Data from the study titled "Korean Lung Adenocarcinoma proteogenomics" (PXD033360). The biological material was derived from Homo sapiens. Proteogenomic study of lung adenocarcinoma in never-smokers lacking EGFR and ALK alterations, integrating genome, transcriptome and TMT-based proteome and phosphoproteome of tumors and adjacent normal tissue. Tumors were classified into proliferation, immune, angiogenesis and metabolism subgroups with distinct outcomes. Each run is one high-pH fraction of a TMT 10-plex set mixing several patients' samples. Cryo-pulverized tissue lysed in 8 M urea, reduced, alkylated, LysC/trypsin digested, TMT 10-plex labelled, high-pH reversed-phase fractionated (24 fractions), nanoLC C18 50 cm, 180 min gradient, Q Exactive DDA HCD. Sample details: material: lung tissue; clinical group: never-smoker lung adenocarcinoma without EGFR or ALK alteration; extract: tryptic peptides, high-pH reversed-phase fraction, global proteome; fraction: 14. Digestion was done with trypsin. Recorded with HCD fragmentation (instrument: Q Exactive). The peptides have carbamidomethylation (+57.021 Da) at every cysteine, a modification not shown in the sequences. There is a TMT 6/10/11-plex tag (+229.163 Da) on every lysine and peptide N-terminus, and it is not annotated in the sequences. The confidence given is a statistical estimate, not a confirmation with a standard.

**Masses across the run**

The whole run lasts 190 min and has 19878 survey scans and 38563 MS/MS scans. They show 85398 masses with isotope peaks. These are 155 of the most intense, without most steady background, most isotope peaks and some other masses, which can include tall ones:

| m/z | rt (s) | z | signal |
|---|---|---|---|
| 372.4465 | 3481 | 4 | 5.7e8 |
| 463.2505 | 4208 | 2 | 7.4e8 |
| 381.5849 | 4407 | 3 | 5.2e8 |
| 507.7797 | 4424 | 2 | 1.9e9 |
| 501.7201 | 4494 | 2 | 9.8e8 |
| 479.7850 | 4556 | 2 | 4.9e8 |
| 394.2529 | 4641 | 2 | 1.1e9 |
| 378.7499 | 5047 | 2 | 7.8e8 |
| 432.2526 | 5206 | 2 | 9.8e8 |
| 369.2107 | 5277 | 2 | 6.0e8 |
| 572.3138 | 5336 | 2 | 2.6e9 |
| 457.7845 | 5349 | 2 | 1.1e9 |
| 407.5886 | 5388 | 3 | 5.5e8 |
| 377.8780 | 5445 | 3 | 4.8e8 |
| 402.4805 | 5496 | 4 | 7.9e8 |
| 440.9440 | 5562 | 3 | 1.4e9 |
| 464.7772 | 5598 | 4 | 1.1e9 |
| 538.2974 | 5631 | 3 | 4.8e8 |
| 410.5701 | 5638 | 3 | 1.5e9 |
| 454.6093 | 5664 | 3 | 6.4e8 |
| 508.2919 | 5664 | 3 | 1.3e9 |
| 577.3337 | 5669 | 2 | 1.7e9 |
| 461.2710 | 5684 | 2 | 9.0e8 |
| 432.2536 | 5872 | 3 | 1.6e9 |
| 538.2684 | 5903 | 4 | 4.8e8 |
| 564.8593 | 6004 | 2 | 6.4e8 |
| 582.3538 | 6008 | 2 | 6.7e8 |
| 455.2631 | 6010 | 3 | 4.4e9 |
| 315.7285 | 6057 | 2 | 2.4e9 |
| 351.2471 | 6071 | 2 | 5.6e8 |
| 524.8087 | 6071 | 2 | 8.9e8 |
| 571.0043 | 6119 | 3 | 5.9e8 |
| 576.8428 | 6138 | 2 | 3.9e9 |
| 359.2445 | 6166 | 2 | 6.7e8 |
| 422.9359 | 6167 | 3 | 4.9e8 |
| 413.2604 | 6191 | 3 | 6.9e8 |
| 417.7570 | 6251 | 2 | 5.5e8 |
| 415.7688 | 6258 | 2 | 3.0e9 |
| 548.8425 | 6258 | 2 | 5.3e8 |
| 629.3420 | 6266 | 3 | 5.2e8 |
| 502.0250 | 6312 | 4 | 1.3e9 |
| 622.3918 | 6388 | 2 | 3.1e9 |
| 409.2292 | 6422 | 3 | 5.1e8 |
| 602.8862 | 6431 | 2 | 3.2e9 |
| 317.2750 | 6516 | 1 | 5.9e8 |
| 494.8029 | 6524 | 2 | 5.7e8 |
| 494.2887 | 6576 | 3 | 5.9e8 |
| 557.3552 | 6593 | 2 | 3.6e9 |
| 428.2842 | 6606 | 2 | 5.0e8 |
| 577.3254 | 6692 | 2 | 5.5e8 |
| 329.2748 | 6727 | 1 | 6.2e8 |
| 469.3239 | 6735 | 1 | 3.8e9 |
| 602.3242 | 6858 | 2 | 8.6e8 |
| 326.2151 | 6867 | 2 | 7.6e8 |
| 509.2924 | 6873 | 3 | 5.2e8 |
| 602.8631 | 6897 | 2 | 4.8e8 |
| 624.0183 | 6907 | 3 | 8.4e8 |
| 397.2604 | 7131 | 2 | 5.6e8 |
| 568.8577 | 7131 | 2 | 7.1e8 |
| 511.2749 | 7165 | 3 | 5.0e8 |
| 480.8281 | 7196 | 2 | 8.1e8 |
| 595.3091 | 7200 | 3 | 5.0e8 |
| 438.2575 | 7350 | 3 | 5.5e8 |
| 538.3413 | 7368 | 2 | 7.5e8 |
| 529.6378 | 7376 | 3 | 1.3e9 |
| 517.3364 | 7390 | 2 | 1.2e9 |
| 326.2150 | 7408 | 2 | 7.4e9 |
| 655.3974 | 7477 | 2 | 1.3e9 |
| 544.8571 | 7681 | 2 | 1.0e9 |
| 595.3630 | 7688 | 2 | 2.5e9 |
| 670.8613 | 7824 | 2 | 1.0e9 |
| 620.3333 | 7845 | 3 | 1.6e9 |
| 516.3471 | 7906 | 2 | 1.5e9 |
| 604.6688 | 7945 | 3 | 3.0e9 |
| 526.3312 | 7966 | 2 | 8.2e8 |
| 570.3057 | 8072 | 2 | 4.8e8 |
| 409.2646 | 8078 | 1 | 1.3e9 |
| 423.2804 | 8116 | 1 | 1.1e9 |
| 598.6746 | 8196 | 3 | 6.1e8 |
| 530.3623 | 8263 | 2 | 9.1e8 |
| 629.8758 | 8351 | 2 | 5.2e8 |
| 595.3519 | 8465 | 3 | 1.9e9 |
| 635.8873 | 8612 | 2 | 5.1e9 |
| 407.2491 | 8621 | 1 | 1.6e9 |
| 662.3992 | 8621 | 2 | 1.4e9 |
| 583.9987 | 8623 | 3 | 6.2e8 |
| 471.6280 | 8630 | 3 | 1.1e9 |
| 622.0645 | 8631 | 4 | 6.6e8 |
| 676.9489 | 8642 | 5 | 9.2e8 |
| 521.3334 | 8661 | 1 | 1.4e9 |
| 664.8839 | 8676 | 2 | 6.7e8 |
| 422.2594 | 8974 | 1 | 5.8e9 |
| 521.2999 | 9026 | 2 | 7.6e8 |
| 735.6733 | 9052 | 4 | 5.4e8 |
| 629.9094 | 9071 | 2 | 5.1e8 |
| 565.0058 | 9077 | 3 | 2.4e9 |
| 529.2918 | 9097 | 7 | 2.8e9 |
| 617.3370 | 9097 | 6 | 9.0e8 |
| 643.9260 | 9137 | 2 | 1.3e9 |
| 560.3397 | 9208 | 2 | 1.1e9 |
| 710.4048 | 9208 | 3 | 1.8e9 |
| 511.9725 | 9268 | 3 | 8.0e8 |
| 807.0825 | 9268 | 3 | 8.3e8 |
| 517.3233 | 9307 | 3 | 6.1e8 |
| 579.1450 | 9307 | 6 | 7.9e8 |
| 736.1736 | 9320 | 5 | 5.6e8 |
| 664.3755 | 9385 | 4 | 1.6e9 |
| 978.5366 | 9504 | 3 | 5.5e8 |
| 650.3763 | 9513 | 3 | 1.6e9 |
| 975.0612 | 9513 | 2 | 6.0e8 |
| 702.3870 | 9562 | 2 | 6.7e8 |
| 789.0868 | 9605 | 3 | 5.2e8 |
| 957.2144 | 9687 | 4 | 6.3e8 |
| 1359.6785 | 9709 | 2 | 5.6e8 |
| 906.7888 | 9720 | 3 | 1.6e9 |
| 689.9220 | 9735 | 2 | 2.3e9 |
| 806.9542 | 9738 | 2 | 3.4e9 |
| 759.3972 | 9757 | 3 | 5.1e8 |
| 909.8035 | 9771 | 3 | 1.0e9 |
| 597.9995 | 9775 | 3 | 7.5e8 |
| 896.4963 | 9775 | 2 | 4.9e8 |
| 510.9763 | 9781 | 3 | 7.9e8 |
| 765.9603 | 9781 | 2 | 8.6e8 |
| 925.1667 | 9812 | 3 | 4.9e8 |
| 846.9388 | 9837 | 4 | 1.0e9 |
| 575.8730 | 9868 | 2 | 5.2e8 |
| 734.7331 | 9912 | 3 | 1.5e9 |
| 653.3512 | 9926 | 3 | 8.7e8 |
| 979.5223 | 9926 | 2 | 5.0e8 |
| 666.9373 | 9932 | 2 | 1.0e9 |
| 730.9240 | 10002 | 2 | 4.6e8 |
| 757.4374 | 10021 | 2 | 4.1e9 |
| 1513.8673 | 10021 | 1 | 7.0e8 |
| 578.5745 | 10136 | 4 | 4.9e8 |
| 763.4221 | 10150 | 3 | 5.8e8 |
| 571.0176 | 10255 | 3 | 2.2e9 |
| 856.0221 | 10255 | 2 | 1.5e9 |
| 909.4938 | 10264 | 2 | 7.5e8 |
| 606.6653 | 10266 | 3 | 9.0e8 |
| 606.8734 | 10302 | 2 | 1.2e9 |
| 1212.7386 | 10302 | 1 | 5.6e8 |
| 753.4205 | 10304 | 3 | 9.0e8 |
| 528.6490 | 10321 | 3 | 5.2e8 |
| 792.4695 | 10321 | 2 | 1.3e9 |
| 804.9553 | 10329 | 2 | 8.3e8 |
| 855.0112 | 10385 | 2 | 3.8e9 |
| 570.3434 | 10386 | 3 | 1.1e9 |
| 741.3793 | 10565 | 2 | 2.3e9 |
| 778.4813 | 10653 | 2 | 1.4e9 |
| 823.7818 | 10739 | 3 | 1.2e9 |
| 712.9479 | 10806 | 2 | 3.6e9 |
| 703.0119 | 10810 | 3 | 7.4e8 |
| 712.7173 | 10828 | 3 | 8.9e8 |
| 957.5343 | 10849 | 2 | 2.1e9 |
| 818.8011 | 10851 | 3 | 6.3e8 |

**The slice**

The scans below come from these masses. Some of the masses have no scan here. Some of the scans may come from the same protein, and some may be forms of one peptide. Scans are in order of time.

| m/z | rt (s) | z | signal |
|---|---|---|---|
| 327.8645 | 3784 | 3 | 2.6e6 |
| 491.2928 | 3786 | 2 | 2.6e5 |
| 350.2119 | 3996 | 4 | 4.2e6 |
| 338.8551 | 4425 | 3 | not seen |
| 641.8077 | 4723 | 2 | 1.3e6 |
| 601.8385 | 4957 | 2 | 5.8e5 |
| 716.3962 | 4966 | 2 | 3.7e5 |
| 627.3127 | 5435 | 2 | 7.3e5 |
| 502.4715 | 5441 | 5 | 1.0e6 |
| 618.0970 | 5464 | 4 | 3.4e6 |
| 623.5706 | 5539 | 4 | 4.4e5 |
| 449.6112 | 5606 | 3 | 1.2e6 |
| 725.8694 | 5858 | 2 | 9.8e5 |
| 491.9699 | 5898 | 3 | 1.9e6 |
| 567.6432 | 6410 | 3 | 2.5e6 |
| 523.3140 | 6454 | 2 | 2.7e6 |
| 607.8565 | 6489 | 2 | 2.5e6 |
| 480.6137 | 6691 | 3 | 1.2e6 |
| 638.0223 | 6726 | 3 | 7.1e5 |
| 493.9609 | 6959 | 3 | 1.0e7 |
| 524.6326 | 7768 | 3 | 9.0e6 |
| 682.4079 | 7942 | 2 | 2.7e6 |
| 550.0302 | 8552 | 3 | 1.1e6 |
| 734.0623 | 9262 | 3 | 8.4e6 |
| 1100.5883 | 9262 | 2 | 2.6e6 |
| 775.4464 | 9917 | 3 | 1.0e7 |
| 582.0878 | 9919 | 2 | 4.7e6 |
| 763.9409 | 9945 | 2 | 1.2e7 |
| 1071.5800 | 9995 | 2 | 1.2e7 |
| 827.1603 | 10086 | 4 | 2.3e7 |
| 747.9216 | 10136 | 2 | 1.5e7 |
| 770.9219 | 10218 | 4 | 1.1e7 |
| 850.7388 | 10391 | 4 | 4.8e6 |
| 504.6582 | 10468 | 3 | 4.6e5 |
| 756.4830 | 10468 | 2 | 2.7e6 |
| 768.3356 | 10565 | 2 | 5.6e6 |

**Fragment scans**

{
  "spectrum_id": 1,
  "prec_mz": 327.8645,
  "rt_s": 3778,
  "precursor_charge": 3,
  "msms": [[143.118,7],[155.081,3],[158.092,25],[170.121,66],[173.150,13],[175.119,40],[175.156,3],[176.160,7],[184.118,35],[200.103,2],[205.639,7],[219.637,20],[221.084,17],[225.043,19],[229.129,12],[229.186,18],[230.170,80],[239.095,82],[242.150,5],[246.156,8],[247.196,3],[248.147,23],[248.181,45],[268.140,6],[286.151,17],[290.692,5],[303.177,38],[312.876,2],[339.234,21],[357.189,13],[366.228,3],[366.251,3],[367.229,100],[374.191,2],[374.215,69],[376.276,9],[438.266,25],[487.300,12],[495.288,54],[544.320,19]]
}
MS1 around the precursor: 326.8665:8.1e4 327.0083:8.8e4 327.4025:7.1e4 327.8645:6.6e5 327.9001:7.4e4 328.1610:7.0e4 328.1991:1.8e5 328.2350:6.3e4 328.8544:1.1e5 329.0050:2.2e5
Candidate: HAGLAGAR - 99%
From: Collagen alpha-2(I) chain (COL1A2, P08123)
Annotation: 158.092 y(1)-NH3; 175.119 y(1); 184.118 b(1)++; 200.103 int. AGA; 219.637 b(2)++; 229.129 y(2)-NH3; 230.170 cleaved tag; 242.150 int. AGL; 246.156 y(2); 248.147 b(3)++; 286.151 y(3)-NH3; 303.177 y(3); 339.234 a(1); 357.189 y(4)-NH3; 367.229 b(1); 374.215 y(4); 438.266 b(2); 487.300 y(5); 495.288 b(3); 544.320 y(6)

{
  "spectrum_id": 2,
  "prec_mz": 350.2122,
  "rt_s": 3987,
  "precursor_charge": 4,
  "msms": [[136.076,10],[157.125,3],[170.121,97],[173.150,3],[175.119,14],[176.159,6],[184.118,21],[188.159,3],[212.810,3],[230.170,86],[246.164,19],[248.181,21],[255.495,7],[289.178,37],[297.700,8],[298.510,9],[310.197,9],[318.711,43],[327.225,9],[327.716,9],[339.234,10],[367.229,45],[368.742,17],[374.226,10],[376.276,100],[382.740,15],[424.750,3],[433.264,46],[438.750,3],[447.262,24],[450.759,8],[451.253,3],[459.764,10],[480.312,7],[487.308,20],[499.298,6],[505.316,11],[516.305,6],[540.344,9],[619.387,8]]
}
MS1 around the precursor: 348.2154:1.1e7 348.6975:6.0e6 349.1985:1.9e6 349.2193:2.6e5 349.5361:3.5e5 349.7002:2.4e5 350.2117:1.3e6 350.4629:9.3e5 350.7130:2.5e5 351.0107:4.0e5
Candidate: HLRQEEK - 99%
From: Stimulator of interferon genes protein (STING1, Q86WV6)
Annotation: 184.118 b(1)++; 212.810 b(3)+++; 230.170 cleaved tag; 255.495 b(4)+++; 298.510 b(5)+++; 310.197 b(3)-NH3++; 318.711 b(3)++; 339.234 a(1); 367.229 b(1); 374.226 b(4)-NH3++; 376.276 y(1); 382.740 b(4)++; 438.750 b(5)-NH3++; 447.262 b(5)++; 450.759 y(5)-H2O++; 451.253 y(5)-NH3++; 459.764 y(5)++; 480.312 b(2); 487.308 y(2)-H2O; 505.316 y(2); 516.305 y(6)++; 619.387 b(3)-NH3

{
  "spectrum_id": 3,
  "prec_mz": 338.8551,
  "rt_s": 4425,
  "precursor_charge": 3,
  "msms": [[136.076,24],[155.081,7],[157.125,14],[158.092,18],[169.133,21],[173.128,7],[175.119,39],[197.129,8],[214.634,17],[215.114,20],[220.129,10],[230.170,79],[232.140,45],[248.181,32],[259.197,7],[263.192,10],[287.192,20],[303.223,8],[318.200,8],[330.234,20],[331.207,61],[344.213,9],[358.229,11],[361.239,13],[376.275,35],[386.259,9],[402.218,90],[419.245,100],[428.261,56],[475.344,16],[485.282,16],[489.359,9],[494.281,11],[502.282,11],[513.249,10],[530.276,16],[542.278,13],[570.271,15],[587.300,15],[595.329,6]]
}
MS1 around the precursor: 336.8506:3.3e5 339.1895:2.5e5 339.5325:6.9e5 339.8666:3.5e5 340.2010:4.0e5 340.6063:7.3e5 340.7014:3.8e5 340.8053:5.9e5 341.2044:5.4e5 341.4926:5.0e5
Candidate: GDQGPVGR - 99%
From: Collagen alpha-2(I) chain (COL1A2, P08123)
Annotation: 155.081 int. GP; 158.092 y(1)-NH3; 169.133 int. PV-CO; 175.119 y(1); 197.129 int. PV; 214.634 y(4)++; 215.114 y(2)-NH3; 230.170 cleaved tag; 232.140 y(2); 259.197 a(1); 287.192 b(1); 331.207 y(3); 402.218 b(2); 428.261 y(4); 485.282 y(5); 502.282 a(3); 513.249 b(3)-NH3; 530.276 b(3); 570.271 b(4)-NH3; 587.300 b(4)

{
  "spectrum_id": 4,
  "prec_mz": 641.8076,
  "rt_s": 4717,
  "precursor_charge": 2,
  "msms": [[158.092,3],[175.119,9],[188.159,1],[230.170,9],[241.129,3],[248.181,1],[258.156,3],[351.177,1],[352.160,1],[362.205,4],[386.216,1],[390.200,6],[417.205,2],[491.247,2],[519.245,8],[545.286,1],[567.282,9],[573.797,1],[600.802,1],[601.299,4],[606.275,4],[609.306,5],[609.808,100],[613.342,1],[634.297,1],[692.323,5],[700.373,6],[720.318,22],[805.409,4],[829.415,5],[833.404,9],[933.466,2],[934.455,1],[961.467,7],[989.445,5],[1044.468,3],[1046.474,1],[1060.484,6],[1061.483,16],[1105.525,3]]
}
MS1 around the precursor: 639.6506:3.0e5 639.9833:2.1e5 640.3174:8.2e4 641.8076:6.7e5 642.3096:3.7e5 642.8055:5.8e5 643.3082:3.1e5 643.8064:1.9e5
Candidate: CESNLQM[+15.9949]R - 99%
From: Integrin alpha-3 (ITGA3, P26006)
Annotation: 158.092 y(1)-NH3; 175.119 y(1); 230.170 cleaved tag; 258.156 y(2)-CH4SO; 362.205 a(1); 386.216 y(3)-CH4SO; 390.200 b(1); 491.247 a(2); 519.245 b(2); 545.286 y(4)-H2O; 606.275 b(3); 609.808 prec-CH4SO++; 613.342 y(5)-CH4SO; 692.323 a(4); 700.373 y(6)-CH4SO; 720.318 b(4); 805.409 a(5); 829.415 y(7)-CH4SO; 833.404 b(5); 933.466 a(6); 961.467 b(6)

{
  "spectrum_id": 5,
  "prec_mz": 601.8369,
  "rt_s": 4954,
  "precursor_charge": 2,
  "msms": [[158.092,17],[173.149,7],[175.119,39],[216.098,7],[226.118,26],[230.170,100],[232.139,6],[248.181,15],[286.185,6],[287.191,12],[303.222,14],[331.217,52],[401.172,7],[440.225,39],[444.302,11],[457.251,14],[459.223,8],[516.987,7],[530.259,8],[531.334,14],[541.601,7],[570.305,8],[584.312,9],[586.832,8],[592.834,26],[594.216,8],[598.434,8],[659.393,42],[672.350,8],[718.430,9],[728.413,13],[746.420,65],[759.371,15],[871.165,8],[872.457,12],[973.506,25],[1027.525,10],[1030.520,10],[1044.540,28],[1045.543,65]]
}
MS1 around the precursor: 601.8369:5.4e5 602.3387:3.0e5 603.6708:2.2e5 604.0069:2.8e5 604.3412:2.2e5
Candidate: TLSQSPQGR - 99%
From: Poly(rC)-binding protein 1 (PCBP1, Q15365)
Annotation: 158.092 y(1)-NH3; 175.119 y(1); 216.098 int. SQ; 226.118 int. PQ; 230.170 cleaved tag; 232.139 y(2); 303.222 a(1); 331.217 b(1); 440.225 y(4)-NH3; 444.302 b(2); 457.251 y(4); 531.334 b(3); 592.834 prec-H2O++; 659.393 b(4); 718.430 a(5); 728.413 b(5)-H2O; 746.420 b(5); 759.371 y(7); 872.457 y(8)

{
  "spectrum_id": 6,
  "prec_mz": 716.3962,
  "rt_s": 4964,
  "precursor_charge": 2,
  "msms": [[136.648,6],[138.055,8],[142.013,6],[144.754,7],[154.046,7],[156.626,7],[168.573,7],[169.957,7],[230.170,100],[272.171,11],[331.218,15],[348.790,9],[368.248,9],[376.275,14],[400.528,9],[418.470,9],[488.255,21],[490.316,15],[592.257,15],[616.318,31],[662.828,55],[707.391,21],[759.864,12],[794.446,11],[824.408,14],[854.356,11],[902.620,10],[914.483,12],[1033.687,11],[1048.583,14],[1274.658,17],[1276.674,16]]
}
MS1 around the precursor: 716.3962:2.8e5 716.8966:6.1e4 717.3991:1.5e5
Candidate: not identified

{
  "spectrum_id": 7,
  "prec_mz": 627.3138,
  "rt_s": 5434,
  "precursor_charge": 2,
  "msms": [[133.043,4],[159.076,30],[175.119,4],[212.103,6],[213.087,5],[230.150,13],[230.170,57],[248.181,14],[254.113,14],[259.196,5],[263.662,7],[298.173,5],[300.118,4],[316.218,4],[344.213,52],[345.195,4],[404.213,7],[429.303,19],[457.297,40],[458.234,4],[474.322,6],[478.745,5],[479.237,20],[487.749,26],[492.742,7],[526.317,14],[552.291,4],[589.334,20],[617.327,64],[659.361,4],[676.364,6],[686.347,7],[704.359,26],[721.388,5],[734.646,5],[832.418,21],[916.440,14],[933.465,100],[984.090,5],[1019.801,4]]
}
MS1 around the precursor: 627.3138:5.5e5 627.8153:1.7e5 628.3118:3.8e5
Candidate: unassigned

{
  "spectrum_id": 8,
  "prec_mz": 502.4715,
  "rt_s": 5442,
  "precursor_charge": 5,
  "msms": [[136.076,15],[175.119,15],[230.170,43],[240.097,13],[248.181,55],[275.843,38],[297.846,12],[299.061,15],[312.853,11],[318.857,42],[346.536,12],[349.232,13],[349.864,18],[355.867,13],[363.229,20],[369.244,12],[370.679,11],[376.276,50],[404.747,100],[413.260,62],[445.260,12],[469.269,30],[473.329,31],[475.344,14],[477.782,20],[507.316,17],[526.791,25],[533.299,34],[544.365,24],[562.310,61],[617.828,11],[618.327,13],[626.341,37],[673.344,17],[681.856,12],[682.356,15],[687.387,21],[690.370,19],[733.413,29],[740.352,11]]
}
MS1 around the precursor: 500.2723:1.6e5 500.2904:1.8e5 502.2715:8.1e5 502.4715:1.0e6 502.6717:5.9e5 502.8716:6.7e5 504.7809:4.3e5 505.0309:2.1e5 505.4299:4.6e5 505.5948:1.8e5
Candidate: RPLEM[+15.9949]EQQQAYRPEMK - 90%
From: Heterogeneous nuclear ribonucleoprotein U-like protein 1 (HNRNPUL1, Q9BUJ2)
Annotation: 136.076 Y immonium; 230.170 cleaved tag; 363.229 b(4)++; 376.276 y(1); 445.260 y(5)++; 507.316 y(2); 526.791 y(6)++; 562.310 y(7)++; 617.828 y(8)-NH3++; 618.327 y(8)-NH3++ iso1; 626.341 y(8)++; 681.856 y(9)-NH3++; 682.356 y(9)-NH3++ iso1; 690.370 y(9)++; 733.413 y(4)

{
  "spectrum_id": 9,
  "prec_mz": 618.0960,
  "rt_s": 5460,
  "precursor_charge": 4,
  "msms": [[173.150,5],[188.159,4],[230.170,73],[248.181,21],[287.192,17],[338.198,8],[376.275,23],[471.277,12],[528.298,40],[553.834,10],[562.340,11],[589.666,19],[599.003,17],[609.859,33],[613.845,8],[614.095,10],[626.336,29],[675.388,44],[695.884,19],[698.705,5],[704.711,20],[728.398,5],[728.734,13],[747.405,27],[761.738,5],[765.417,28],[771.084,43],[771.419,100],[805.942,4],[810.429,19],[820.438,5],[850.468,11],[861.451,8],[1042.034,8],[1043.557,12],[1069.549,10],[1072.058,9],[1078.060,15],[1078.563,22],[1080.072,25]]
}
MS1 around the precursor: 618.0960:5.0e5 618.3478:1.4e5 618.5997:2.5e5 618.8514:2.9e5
Candidate: GPSGPQGIRGDKGEP[+15.9949]GEK - 90%
From: Collagen alpha-2(I) chain (COL1A2, P08123)
Annotation: 230.170 cleaved tag; 287.192 b(1); 338.198 y(4)++; 376.275 y(1); 471.277 b(3); 528.298 b(4); 562.340 y(3); 599.003 b(14)+++; 609.859 y(7)++; 613.845 prec-NH3++++; 614.095 prec-NH3++++ iso1; 626.336 b(11)++; 675.388 y(4); 695.884 y(9)++; 698.705 b(17)+++; 728.398 y(17)+++; 765.417 y(10)-NH3++; 810.429 b(7); 850.468 y(12)-NH3++; 861.451 y(6)

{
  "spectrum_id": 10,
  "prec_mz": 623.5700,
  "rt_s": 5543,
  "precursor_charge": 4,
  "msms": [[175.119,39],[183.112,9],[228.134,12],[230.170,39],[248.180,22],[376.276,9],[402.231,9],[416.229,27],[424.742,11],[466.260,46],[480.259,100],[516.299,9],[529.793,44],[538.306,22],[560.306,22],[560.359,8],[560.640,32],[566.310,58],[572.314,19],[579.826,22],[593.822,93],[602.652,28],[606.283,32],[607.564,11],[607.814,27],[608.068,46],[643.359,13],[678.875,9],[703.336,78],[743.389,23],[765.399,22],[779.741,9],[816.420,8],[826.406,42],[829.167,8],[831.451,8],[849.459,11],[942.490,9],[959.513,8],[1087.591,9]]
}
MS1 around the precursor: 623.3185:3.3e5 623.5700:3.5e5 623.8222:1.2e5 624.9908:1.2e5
Candidate: RESTGAQVQVAGDM[+15.9949]LPNSTER - 90%
From: Poly(rC)-binding protein 1 (PCBP1, Q15365) (or a close relative)
Annotation: 175.119 y(1); 228.134 int. QV; 230.170 cleaved tag; 416.229 b(6)++; 480.259 b(7)++; 529.793 b(8)++; 593.822 b(9)++; 606.283 y(5); 607.564 prec-CH4SO++++; 607.814 prec-CH4SO++++ iso1; 608.068 prec-CH4SO++++ iso2; 643.359 b(10)++; 678.875 b(11)++; 703.336 y(6); 743.389 b(5)-NH3; 816.420 y(7); 831.451 b(6); 942.490 b(7)-NH3; 959.513 b(7)

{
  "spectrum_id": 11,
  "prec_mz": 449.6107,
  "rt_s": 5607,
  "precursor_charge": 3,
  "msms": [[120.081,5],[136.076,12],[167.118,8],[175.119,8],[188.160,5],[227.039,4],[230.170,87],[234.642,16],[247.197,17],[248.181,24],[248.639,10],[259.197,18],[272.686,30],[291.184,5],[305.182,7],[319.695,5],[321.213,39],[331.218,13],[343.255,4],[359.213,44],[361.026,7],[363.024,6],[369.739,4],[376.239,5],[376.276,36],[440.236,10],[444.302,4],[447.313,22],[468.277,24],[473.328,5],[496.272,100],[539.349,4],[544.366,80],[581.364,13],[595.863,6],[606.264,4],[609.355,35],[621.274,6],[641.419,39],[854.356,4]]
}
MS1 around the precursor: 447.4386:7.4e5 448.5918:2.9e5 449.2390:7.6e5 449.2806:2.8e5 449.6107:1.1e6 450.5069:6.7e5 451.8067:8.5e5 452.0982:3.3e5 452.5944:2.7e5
Candidate: EHLPPPAK - 99%
From: NADH-cytochrome b5 reductase 2 (CYB5R2, Q6BCY4)
Annotation: 230.170 cleaved tag; 248.639 b(2)++; 272.686 y(3)++; 305.182 b(3)++; 321.213 y(4)++; 331.218 a(1); 359.213 b(1); 369.739 y(5)++; 376.276 y(1); 447.313 y(2); 468.277 a(2); 496.272 b(2); 544.366 y(3); 581.364 a(3); 609.355 b(3); 641.419 y(4)

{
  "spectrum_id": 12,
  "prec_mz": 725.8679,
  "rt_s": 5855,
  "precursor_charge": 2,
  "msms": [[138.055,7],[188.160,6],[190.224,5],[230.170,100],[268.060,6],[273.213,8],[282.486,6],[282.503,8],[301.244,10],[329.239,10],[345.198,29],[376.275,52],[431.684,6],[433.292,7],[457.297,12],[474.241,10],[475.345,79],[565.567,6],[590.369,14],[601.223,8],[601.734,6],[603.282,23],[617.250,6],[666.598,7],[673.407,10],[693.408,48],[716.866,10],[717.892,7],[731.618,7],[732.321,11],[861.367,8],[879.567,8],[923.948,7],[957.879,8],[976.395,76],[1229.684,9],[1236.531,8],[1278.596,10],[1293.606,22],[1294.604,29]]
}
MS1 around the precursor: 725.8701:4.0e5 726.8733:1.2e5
Candidate: DEEEEDVK - 99%
From: Nucleophosmin (NPM1, P06748)
Annotation: 230.170 cleaved tag; 345.198 b(1); 376.275 y(1); 474.241 b(2); 475.345 y(2); 590.369 y(3); 603.282 b(3); 716.866 prec-H2O++; 732.321 b(4); 861.367 b(5); 976.395 b(6)

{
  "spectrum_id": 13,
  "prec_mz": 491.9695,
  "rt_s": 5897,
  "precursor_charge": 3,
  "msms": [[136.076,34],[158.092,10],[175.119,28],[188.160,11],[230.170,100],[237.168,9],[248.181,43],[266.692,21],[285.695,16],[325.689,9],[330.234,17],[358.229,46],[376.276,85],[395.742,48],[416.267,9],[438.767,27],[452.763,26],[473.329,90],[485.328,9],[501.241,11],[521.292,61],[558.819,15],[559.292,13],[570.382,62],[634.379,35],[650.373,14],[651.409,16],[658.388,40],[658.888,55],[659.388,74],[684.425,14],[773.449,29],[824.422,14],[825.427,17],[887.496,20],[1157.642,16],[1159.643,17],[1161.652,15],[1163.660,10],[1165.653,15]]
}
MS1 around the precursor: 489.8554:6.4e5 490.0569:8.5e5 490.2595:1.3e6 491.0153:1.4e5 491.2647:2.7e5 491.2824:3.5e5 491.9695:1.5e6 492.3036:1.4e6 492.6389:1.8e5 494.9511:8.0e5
Candidate: QYLRNPPK - 99%
From: SHC-transforming protein 1 (SHC1, P29353)
Annotation: 136.076 Y immonium; 230.170 cleaved tag; 237.168 y(2)++; 285.695 y(3)++; 330.234 a(1); 358.229 b(1); 376.276 y(1); 395.742 b(4)++; 452.763 b(5)++; 473.329 y(2); 521.292 b(2); 570.382 y(3); 634.379 b(3); 684.425 y(4); 773.449 b(4)-NH3; 887.496 b(5)-NH3

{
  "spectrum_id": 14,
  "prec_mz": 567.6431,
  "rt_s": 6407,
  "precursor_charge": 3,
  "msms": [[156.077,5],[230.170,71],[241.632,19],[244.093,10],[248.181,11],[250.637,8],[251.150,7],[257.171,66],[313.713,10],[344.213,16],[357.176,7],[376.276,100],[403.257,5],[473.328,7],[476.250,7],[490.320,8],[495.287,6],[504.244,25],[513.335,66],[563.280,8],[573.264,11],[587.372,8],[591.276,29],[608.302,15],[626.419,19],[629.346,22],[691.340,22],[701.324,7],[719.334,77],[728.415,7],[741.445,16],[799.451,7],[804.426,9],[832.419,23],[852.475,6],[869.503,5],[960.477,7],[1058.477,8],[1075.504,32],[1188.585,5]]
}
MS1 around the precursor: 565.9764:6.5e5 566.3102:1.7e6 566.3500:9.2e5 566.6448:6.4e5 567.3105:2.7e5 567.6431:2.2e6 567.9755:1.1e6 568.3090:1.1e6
Candidate: NCSQLQDLHK - 99%
From: Apoptotic protease-activating factor 1 (APAF1, O14727)
Annotation: 230.170 cleaved tag; 244.093 int. QD; 251.150 int. LH; 257.171 y(2)++; 313.713 y(3)++; 344.213 b(1); 357.176 int. LQD; 376.276 y(1); 476.250 a(2); 504.244 b(2); 513.335 y(2); 563.280 a(3); 573.264 b(3)-H2O; 591.276 b(3); 626.419 y(3); 691.340 a(4); 701.324 b(4)-H2O; 719.334 b(4); 741.445 y(4); 804.426 a(5); 832.419 b(5); 852.475 y(5)-NH3; 869.503 y(5); 960.477 b(6); 1058.477 b(7)-NH3; 1075.504 b(7); 1188.585 b(8)

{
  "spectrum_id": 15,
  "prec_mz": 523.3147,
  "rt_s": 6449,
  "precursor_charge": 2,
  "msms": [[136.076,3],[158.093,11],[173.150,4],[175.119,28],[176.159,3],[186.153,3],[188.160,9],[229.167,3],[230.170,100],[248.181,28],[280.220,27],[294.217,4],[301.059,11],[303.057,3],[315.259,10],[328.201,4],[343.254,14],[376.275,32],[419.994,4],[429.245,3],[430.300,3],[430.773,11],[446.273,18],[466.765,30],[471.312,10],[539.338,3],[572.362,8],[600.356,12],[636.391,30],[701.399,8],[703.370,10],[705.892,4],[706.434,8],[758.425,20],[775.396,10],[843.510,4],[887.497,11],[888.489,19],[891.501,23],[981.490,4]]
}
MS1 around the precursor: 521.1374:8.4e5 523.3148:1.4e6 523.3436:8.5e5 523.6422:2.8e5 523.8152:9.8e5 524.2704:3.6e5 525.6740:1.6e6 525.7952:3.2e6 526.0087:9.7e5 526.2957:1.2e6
Candidate: LQETGLR - 98%
From: Histone deacetylase 4 (HDAC4, P56524)
Annotation: 158.093 y(1)-NH3; 175.119 y(1); 230.170 cleaved tag; 315.259 a(1); 328.201 y(3)-NH3; 343.254 b(1); 429.245 y(4)-NH3; 446.273 y(4); 471.312 b(2); 572.362 a(3); 600.356 b(3); 701.399 b(4); 703.370 y(6); 758.425 b(5)

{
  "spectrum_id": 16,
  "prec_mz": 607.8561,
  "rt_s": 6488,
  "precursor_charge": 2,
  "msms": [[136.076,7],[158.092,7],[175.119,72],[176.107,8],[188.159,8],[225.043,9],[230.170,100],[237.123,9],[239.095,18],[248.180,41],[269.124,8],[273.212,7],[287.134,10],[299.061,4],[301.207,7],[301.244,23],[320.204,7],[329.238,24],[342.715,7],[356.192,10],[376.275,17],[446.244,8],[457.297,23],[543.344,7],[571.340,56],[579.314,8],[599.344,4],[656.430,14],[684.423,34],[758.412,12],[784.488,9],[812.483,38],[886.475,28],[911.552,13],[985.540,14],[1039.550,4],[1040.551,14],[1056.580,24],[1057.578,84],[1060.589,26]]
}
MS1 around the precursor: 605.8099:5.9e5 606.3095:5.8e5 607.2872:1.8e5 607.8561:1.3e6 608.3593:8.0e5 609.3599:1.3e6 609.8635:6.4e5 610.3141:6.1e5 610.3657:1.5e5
Candidate: VQNLQVER - 99%
From: Calmin (CLMN, Q96JQ2)
Annotation: 158.092 y(1)-NH3; 175.119 y(1); 230.170 cleaved tag; 287.134 y(2)-NH3; 301.244 a(1); 329.238 b(1); 356.192 int. QNL; 457.297 b(2); 543.344 a(3); 571.340 b(3); 599.344 prec-NH3++; 656.430 a(4); 684.423 b(4); 758.412 y(6); 784.488 a(5); 812.483 b(5); 886.475 y(7); 911.552 b(6)

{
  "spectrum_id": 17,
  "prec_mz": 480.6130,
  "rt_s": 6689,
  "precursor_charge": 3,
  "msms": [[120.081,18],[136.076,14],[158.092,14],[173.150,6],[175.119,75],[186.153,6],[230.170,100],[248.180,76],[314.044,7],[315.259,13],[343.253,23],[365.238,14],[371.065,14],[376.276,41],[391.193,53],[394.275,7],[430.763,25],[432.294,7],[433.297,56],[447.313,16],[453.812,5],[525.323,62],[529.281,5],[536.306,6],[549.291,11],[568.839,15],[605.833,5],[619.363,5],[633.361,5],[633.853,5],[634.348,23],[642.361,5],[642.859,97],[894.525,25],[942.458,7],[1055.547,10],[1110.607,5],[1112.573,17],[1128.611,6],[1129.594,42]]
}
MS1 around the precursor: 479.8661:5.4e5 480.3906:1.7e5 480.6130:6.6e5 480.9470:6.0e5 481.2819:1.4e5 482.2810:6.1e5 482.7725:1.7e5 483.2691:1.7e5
Candidate: LSKFDSER - 98%
From: AP-2 complex subunit mu (AP2M1, Q96CW1)
Annotation: 120.081 F immonium; 158.092 y(1)-NH3; 175.119 y(1); 230.170 cleaved tag; 315.259 a(1); 343.253 b(1); 391.193 y(3); 394.275 b(3)++; 525.323 b(5)++; 549.291 y(7)++; 568.839 b(6)++; 633.361 b(7)++

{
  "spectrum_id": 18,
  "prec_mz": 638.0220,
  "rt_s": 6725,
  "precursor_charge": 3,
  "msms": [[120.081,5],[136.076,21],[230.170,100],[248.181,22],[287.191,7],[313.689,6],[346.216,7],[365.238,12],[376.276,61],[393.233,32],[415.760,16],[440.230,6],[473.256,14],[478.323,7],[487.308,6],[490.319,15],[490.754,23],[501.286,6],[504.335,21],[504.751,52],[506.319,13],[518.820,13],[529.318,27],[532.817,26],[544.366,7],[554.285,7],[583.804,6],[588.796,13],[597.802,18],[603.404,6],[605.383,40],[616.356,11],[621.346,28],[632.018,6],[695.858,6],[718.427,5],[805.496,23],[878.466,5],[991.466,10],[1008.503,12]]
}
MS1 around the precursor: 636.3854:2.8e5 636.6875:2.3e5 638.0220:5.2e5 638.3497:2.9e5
Candidate: NRESYEVSLTQK - 98%
From: OCIA domain-containing protein 1 (OCIAD1, Q9NX40)
Annotation: 136.076 Y immonium; 230.170 cleaved tag; 376.276 y(1); 440.230 b(5)++; 487.308 y(2)-NH3; 504.335 y(2); 504.751 b(6)++; 554.285 b(7)++; 588.796 b(8)-H2O++; 597.802 b(8)++; 605.383 y(3); 632.018 prec-H2O+++; 695.858 b(10)-H2O++; 805.496 y(5); 991.466 b(6)-NH3; 1008.503 b(6)

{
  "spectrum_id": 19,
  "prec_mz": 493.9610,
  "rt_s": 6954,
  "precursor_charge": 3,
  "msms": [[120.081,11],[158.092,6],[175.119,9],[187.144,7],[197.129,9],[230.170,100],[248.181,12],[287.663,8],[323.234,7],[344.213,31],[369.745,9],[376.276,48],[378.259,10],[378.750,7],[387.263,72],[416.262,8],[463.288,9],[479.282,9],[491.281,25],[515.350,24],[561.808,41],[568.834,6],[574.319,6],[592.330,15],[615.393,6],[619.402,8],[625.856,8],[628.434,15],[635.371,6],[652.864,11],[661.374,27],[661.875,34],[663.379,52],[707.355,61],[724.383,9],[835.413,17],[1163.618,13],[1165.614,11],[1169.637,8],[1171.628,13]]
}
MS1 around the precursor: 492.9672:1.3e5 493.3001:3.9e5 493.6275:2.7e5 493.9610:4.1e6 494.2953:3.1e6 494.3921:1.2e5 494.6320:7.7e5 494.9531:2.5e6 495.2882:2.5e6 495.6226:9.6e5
Candidate: NFTDQLRK - 99%
From: Protein argonaute-1 (AGO1, Q9UL18)
Annotation: 120.081 F immonium; 230.170 cleaved tag; 323.234 y(3)++; 344.213 b(1); 376.276 y(1); 378.750 y(4)-NH3++; 387.263 y(4)++; 463.288 a(2); 491.281 b(2); 515.350 y(2)-NH3; 568.834 y(7)++; 574.319 b(3)-H2O; 592.330 b(3); 628.434 y(3)-NH3; 707.355 b(4); 835.413 b(5)

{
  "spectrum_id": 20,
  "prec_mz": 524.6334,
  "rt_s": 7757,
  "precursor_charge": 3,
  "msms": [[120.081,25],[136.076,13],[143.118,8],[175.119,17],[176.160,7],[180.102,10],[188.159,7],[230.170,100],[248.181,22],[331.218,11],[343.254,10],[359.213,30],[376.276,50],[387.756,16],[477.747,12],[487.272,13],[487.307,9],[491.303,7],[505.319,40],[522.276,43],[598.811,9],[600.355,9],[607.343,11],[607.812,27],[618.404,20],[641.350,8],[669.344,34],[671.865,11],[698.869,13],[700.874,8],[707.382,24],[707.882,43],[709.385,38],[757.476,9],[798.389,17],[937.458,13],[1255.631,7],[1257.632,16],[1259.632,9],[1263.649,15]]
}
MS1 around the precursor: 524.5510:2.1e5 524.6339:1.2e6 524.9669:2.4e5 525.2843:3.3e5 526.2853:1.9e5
Candidate: EYFERLEK - 99%
From: cAMP-dependent protein kinase type I-alpha regulatory subunit (PRKAR1A, P10644)
Annotation: 120.081 F immonium; 136.076 Y immonium; 230.170 cleaved tag; 331.218 a(1); 359.213 b(1); 376.276 y(1); 387.756 y(4)++; 477.747 b(5)++; 487.307 y(2)-H2O; 505.319 y(2); 522.276 b(2); 598.811 b(7)++; 607.343 y(7)++; 618.404 y(3); 641.350 a(3); 669.344 b(3); 757.476 y(4)-NH3; 798.389 b(4); 937.458 b(5)-NH3

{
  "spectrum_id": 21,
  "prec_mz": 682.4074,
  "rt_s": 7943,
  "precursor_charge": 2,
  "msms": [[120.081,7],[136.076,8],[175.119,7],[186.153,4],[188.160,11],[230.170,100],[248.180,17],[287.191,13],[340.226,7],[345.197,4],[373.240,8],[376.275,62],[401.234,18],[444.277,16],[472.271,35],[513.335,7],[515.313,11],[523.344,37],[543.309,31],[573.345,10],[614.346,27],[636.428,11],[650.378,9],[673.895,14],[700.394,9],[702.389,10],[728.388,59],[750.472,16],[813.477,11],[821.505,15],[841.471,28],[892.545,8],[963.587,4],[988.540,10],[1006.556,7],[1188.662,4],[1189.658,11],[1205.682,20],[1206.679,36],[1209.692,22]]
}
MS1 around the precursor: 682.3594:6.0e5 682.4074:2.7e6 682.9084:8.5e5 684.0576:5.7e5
Candidate: GNAAANIFK - 99%
From: Baculoviral IAP repeat-containing protein 2 (BIRC2, Q13490)
Annotation: 120.081 F immonium; 230.170 cleaved tag; 287.191 b(1); 373.240 a(2); 376.275 y(1); 401.234 b(2); 444.277 a(3); 472.271 b(3); 515.313 a(4); 523.344 y(2); 543.309 b(4); 614.346 b(5); 636.428 y(3); 673.895 prec-NH3++; 700.394 a(6); 728.388 b(6); 750.472 y(4); 813.477 a(7); 821.505 y(5); 841.471 b(7); 892.545 y(6); 963.587 y(7); 988.540 b(8)

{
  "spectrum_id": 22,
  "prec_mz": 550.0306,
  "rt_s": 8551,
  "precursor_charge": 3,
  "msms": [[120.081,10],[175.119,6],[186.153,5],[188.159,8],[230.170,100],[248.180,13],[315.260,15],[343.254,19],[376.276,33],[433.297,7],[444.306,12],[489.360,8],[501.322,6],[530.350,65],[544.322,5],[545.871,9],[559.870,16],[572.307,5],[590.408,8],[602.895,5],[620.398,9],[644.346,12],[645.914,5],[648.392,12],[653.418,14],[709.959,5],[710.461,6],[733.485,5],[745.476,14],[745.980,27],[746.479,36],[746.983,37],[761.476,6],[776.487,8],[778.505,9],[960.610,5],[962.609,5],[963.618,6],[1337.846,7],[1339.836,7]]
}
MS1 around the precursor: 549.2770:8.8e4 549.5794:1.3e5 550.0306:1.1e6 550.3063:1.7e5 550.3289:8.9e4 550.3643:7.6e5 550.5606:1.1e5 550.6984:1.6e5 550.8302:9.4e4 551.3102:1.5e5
Candidate: ITGFLKPGK - 99%
From: Lipopolysaccharide-binding protein (LBP, P18428)
Annotation: 120.081 F immonium; 230.170 cleaved tag; 315.260 a(1); 343.254 b(1); 376.276 y(1); 433.297 y(2); 444.306 b(2); 501.322 b(3); 530.350 y(3); 559.870 b(6)++; 602.895 y(7)++; 620.398 a(4); 648.392 b(4); 653.418 y(8)++; 733.485 a(5); 761.476 b(5)

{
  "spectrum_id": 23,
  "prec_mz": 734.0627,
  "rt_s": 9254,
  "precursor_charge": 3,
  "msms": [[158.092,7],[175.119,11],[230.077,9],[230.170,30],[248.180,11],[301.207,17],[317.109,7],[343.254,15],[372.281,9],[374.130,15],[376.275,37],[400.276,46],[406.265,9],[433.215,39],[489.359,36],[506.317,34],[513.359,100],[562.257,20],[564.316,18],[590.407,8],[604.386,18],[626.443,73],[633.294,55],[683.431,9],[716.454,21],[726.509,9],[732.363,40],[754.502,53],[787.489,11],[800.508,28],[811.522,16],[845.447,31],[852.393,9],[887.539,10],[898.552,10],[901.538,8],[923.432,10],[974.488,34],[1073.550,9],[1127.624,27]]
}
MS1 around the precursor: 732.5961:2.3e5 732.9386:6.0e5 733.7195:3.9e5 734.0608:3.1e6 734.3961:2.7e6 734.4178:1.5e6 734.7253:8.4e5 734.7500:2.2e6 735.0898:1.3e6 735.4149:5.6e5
Candidate: AVILQGSNDVELVAEGNSR - 99%
From: Collagen alpha-2(I) chain (COL1A2, P08123)
Annotation: 158.092 y(1)-NH3; 175.119 y(1); 230.077 int. ND; 230.170 cleaved tag; 301.207 b(1); 317.109 int. SND; 372.281 a(2); 374.130 int. GSND; 400.276 b(2); 433.215 y(4); 513.359 b(3); 562.257 y(5); 626.443 b(4); 633.294 y(6); 726.509 a(5); 732.363 y(7); 754.502 b(5); 811.522 b(6); 845.447 y(8); 898.552 b(7); 974.488 y(9); 1073.550 y(10); 1127.624 b(9)
Probable second peptide in the scan: LYPIANGNNQSPVDIK [z=3] - 376.275 y(1); 489.359 y(2); 506.317 b(2); 604.386 y(3); 716.454 b(4); 787.489 b(5); 800.508 y(5); 887.539 y(6); 901.538 b(6)

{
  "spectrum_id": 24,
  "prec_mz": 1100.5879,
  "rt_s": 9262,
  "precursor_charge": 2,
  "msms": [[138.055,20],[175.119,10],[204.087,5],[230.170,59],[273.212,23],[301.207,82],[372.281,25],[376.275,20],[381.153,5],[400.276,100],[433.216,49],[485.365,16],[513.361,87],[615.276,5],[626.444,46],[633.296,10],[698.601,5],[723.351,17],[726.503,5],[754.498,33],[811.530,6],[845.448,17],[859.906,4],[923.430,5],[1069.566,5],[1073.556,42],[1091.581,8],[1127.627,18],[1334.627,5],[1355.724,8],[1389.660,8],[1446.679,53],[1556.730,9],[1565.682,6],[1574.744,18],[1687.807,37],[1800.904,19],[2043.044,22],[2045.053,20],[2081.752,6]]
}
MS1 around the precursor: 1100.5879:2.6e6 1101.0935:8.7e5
The same neutral mass as scan 23, at another charge and at about the same time. The peaks in common include that scan's b(5), b(6), b(9), y(1), y(4), y(6), y(8) and y(10).
Candidate: AVILQGSNDVELVAEGNSR - 99%
From: Collagen alpha-2(I) chain (COL1A2, P08123)
Annotation: 175.119 y(1); 230.170 cleaved tag; 273.212 a(1); 301.207 b(1); 372.281 a(2); 400.276 b(2); 433.216 y(4); 485.365 a(3); 513.361 b(3); 626.444 b(4); 633.296 y(6); 726.503 a(5); 754.498 b(5); 811.530 b(6); 845.448 y(8); 1073.556 y(10); 1091.581 prec-H2O++; 1127.627 b(9); 1355.724 b(11); 1389.660 y(13); 1446.679 y(14); 1556.730 y(15)-H2O; 1574.744 y(15); 1687.807 y(16); 1800.904 y(17)

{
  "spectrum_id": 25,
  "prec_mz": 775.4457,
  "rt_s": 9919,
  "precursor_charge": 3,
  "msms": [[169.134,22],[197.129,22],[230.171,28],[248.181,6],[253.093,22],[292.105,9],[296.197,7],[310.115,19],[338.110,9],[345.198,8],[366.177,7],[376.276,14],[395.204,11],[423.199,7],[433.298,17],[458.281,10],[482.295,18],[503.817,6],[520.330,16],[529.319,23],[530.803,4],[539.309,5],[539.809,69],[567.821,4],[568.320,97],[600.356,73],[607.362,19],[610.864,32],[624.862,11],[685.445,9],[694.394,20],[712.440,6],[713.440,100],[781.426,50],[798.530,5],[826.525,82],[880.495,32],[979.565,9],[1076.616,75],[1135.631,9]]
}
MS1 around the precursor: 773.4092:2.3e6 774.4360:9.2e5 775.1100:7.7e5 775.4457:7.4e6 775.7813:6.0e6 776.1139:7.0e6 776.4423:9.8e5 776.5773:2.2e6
Candidate: DLAALLHDGIPVVSSSSGK - 99%
From: Apoptotic protease-activating factor 1 (APAF1, O14727)
Annotation: 169.134 int. PV-CO; 197.129 int. PV; 230.171 cleaved tag; 253.093 int. HD; 296.197 int. PVV; 310.115 int. HDG; 345.198 b(1); 366.177 int. LHD; 376.276 y(1); 423.199 int. LHDG; 433.298 y(2); 458.281 b(2); 482.295 b(7)++; 520.330 y(3); 529.319 b(3); 530.803 b(8)-H2O++; 539.809 b(8)++; 568.320 b(9)++; 600.356 b(4); 607.362 y(4); 624.862 b(10)++; 685.445 a(5); 694.394 y(5); 713.440 b(5); 781.426 y(6); 798.530 a(6); 826.525 b(6); 880.495 y(7); 979.565 y(8); 1076.616 y(9); 1135.631 b(9)

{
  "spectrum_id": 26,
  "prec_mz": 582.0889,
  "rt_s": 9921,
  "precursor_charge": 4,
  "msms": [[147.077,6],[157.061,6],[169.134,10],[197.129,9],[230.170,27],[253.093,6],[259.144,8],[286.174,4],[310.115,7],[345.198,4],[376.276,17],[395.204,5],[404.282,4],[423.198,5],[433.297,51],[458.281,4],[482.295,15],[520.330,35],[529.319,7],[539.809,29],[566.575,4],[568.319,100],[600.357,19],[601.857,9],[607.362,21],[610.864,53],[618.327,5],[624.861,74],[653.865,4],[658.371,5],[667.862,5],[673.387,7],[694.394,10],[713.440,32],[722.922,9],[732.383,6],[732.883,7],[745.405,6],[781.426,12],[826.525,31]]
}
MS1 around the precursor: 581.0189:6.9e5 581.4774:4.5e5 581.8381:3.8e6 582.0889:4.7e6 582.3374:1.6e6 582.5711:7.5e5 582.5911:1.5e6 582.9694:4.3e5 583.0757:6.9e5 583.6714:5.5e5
Candidate: DLAALLHDGIPVVSSSSGK isolated at M+1 - 99%
From: Apoptotic protease-activating factor 1 (APAF1, O14727)
Annotation: 169.134 int. PV-CO; 197.129 int. PV; 230.170 cleaved tag; 253.093 int. HD; 310.115 int. HDG; 345.198 b(1); 376.276 y(1); 423.198 int. LHDG; 433.297 y(2); 458.281 b(2); 482.295 b(7)++; 520.330 y(3); 529.319 b(3); 539.809 b(8)++; 568.319 b(9)++; 600.357 b(4); 607.362 y(4); 624.861 b(10)++; 673.387 b(11)++; 694.394 y(5); 713.440 b(5); 722.922 b(12)++; 781.426 y(6); 826.525 b(6)

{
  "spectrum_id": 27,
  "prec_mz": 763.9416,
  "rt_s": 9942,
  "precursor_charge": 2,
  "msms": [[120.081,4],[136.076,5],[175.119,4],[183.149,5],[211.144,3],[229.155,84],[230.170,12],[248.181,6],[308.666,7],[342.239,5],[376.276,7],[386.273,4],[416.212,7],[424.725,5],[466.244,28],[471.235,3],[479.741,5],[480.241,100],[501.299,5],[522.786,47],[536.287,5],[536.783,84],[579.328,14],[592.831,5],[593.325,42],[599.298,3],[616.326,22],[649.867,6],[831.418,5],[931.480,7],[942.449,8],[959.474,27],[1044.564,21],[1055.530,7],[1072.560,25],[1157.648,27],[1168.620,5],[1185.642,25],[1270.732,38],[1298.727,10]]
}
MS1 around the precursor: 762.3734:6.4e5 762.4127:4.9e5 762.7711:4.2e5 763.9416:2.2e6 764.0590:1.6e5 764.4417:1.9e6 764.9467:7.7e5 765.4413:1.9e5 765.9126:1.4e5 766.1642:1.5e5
Candidate: no peptide assigned

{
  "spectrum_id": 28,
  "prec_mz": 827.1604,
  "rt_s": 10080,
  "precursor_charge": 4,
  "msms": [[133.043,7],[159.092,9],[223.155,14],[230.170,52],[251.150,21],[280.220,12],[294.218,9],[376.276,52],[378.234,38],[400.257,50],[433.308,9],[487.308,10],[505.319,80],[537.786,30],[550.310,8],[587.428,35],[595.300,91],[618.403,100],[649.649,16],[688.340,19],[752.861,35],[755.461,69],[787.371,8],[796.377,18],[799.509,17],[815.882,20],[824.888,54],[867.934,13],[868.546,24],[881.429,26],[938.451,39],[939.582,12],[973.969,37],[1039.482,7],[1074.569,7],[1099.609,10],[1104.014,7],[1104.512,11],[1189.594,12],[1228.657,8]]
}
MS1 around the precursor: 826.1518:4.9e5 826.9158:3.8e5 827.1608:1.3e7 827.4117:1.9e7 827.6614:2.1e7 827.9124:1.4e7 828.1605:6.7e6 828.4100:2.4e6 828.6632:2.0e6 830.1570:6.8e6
Candidate: KPDCDDWESGLNAMECALHLEK - 99%
From: Ferritin heavy chain (FTH1, P02794)
Annotation: 133.043 C(cam) immonium; 159.092 W immonium; 223.155 int. LH-CO; 230.170 cleaved tag; 251.150 int. LH; 294.218 b(1)++; 376.276 y(1); 378.234 y(4)++; 400.257 b(3)++; 487.308 y(2)-H2O; 505.319 y(2); 537.786 b(5)++; 550.310 y(7)++; 587.428 b(1); 595.300 b(6)++; 618.403 y(3); 688.340 b(7)++; 752.861 b(8)++; 755.461 y(4); 787.371 b(9)-H2O++; 796.377 b(9)++; 799.509 b(3); 815.882 b(10)-H2O++; 824.888 b(10)++; 868.546 y(5); 881.429 b(11)++; 938.451 b(12)++; 939.582 y(6); 973.969 b(13)++; 1039.482 b(14)++; 1074.569 b(5); 1099.609 y(7); 1104.014 b(15)++; 1104.512 b(15)++ iso1; 1189.594 b(6); 1228.657 y(8)

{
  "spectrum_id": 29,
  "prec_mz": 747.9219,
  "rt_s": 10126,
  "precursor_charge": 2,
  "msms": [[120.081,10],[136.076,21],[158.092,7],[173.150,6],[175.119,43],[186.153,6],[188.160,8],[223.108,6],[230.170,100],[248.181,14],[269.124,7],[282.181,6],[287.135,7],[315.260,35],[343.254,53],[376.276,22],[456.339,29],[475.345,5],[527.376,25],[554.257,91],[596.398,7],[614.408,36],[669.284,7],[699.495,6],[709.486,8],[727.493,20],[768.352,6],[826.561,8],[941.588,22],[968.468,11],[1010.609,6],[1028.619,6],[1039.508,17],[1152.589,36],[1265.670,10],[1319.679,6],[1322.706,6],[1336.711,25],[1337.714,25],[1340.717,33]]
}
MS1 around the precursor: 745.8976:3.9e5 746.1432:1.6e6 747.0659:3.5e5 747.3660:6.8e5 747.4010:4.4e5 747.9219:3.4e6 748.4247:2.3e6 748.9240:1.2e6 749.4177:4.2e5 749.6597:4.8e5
Candidate: ILASIVDSYER - 99%
From: Eukaryotic translation initiation factor 3 subunit F (EIF3F, O00303)
Annotation: 136.076 Y immonium; 158.092 y(1)-NH3; 175.119 y(1); 230.170 cleaved tag; 287.135 y(2)-NH3; 315.260 a(1); 343.254 b(1); 456.339 b(2); 527.376 b(3); 554.257 y(4); 596.398 b(4)-H2O; 614.408 b(4); 669.284 y(5); 699.495 a(5); 709.486 b(5)-H2O; 727.493 b(5); 768.352 y(6); 826.561 b(6); 941.588 b(7); 968.468 y(8); 1010.609 b(8)-H2O; 1028.619 b(8); 1039.508 y(9); 1152.589 y(10)

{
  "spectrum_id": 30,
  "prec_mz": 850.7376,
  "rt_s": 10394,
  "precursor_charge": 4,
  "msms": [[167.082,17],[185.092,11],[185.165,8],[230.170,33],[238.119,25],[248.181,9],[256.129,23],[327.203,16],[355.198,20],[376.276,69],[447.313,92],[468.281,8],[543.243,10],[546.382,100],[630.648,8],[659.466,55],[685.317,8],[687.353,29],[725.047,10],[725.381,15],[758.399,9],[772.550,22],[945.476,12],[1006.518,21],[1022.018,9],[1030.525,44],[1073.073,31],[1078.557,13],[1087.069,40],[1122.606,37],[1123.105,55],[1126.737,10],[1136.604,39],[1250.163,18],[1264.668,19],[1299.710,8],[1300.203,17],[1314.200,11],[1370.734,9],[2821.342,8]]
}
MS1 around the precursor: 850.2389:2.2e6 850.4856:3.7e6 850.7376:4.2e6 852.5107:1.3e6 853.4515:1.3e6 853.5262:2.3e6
Candidate: RAFSEADMERPLQELGLVPSAVLIVAK isolated at M+2 - 90%
From: UBX domain-containing protein 1 (UBXN1, Q04323)
Annotation: 167.082 int. PS-H2O; 185.092 int. PS; 230.170 cleaved tag; 238.119 int. PSA-H2O; 256.129 int. PSA; 355.198 int. VPSA; 376.276 y(1); 447.313 y(2); 468.281 int. PSAVL; 546.382 y(3); 630.648 b(14)+++; 659.466 y(4); 687.353 b(16)+++; 725.047 b(17)+++; 725.381 b(17)+++ iso1; 772.550 y(5); 945.476 b(14)++; 1006.518 b(7); 1022.018 b(16)-NH3++; 1030.525 b(16)++; 1078.557 b(17)-NH3++; 1087.069 b(17)++; 1126.737 y(9); 1136.604 b(18)++

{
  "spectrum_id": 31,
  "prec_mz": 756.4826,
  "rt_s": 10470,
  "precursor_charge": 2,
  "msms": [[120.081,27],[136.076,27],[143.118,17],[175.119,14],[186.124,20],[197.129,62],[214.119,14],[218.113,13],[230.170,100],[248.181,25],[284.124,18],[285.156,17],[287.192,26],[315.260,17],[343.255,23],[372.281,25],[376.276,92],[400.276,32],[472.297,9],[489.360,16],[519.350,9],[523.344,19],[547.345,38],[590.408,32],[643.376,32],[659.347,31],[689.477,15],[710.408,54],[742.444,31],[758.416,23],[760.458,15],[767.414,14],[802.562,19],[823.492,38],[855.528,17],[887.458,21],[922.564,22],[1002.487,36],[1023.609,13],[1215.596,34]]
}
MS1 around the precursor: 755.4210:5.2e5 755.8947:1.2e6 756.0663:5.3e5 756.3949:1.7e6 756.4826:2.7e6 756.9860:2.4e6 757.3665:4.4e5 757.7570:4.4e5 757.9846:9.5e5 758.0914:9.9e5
Candidate: GLFYLVTIK - 99%
From: Methyltransferase HEMK2 (HEMK2, Q9Y5N5)
Annotation: 120.081 F immonium; 136.076 Y immonium; 230.170 cleaved tag; 287.192 b(1); 372.281 a(2); 376.276 y(1); 400.276 b(2); 489.360 y(2); 519.350 a(3); 547.345 b(3); 590.408 y(3); 689.477 y(4); 710.408 b(4); 802.562 y(5); 823.492 b(5); 922.564 b(6); 1023.609 b(7)

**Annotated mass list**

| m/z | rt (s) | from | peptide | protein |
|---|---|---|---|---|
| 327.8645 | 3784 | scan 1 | HAGLAGAR | COL1A2 |
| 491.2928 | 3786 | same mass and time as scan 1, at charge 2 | HAGLAGAR | COL1A2 |
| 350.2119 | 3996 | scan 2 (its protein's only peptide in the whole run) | HLRQEEK | STING1 (rests on one peptide) |
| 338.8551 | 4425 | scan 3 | GDQGPVGR | COL1A2 |
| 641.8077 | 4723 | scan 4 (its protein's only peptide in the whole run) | CESNLQM[+15.9949]R | ITGA3 (rests on one peptide) |
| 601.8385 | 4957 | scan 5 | TLSQSPQGR | PCBP1 |
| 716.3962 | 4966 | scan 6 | unknown | - |
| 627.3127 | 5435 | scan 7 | unknown | - |
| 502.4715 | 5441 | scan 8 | RPLEM[+15.9949]EQQQAYRPEMK | HNRNPUL1 |
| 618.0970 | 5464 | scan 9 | GPSGPQGIRGDKGEP[+15.9949]GEK | COL1A2 |
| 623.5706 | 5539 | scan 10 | RESTGAQVQVAGDM[+15.9949]LPNSTER | PCBP1 (or a close relative) |
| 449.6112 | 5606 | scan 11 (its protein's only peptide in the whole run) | EHLPPPAK | CYB5R2 (rests on one peptide) |
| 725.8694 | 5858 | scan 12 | DEEEEDVK | NPM1 |
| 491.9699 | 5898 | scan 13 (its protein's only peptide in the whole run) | QYLRNPPK | SHC1 (rests on one peptide) |
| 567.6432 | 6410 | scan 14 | NCSQLQDLHK | APAF1 |
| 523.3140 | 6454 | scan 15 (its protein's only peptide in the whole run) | LQETGLR | HDAC4 (rests on one peptide) |
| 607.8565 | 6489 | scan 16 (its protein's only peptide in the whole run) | VQNLQVER | CLMN (rests on one peptide) |
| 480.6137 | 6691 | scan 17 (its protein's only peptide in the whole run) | LSKFDSER | AP2M1 (rests on one peptide) |
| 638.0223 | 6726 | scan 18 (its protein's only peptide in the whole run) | NRESYEVSLTQK | OCIAD1 (rests on one peptide) |
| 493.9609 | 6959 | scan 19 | NFTDQLRK | AGO1 |
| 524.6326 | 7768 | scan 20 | EYFERLEK | PRKAR1A |
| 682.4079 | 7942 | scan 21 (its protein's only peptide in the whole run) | GNAAANIFK | BIRC2 (rests on one peptide) |
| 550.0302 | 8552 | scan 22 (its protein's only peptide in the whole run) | ITGFLKPGK | LBP (rests on one peptide) |
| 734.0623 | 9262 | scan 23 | AVILQGSNDVELVAEGNSR | COL1A2 |
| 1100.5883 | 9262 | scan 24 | AVILQGSNDVELVAEGNSR | COL1A2 |
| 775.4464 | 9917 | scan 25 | DLAALLHDGIPVVSSSSGK | APAF1 |
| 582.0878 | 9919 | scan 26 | DLAALLHDGIPVVSSSSGK isolated at M+1 | APAF1 |
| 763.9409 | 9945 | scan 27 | unknown | - |
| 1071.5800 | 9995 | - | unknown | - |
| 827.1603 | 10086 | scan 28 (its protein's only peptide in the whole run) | KPDCDDWESGLNAMECALHLEK | FTH1 (rests on one peptide) |
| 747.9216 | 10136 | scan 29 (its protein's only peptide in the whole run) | ILASIVDSYER | EIF3F (rests on one peptide) |
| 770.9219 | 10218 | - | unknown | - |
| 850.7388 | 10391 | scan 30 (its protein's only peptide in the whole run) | RAFSEADMERPLQELGLVPSAVLIVAK isolated at M+2 | UBXN1 (rests on one peptide) |
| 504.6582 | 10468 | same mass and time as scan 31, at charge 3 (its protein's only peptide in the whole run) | GLFYLVTIK | HEMK2 (rests on one peptide) |
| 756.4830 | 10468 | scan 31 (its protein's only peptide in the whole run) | GLFYLVTIK | HEMK2 (rests on one peptide) |
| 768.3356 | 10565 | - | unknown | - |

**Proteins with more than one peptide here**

- Scans 1, 3, 9, 23 and 24: 4 peptides of Collagen alpha-2(I) chain (COL1A2, P08123). These scans cover residues 512-519, 823-830, 997-1014 and 1289-1307 of its 1366 residues.
- Scans 5 and 10: 2 peptides of Poly(rC)-binding protein 1 (PCBP1, Q15365). These scans cover residues 124-144 and 169-177 of its 356 residues. 1 of the peptides could also come from a close relative.
- Scans 14, 25 and 26: 2 peptides of Apoptotic protease-activating factor 1 (APAF1, O14727). These scans cover residues 82-100 and 449-458 of its 1248 residues.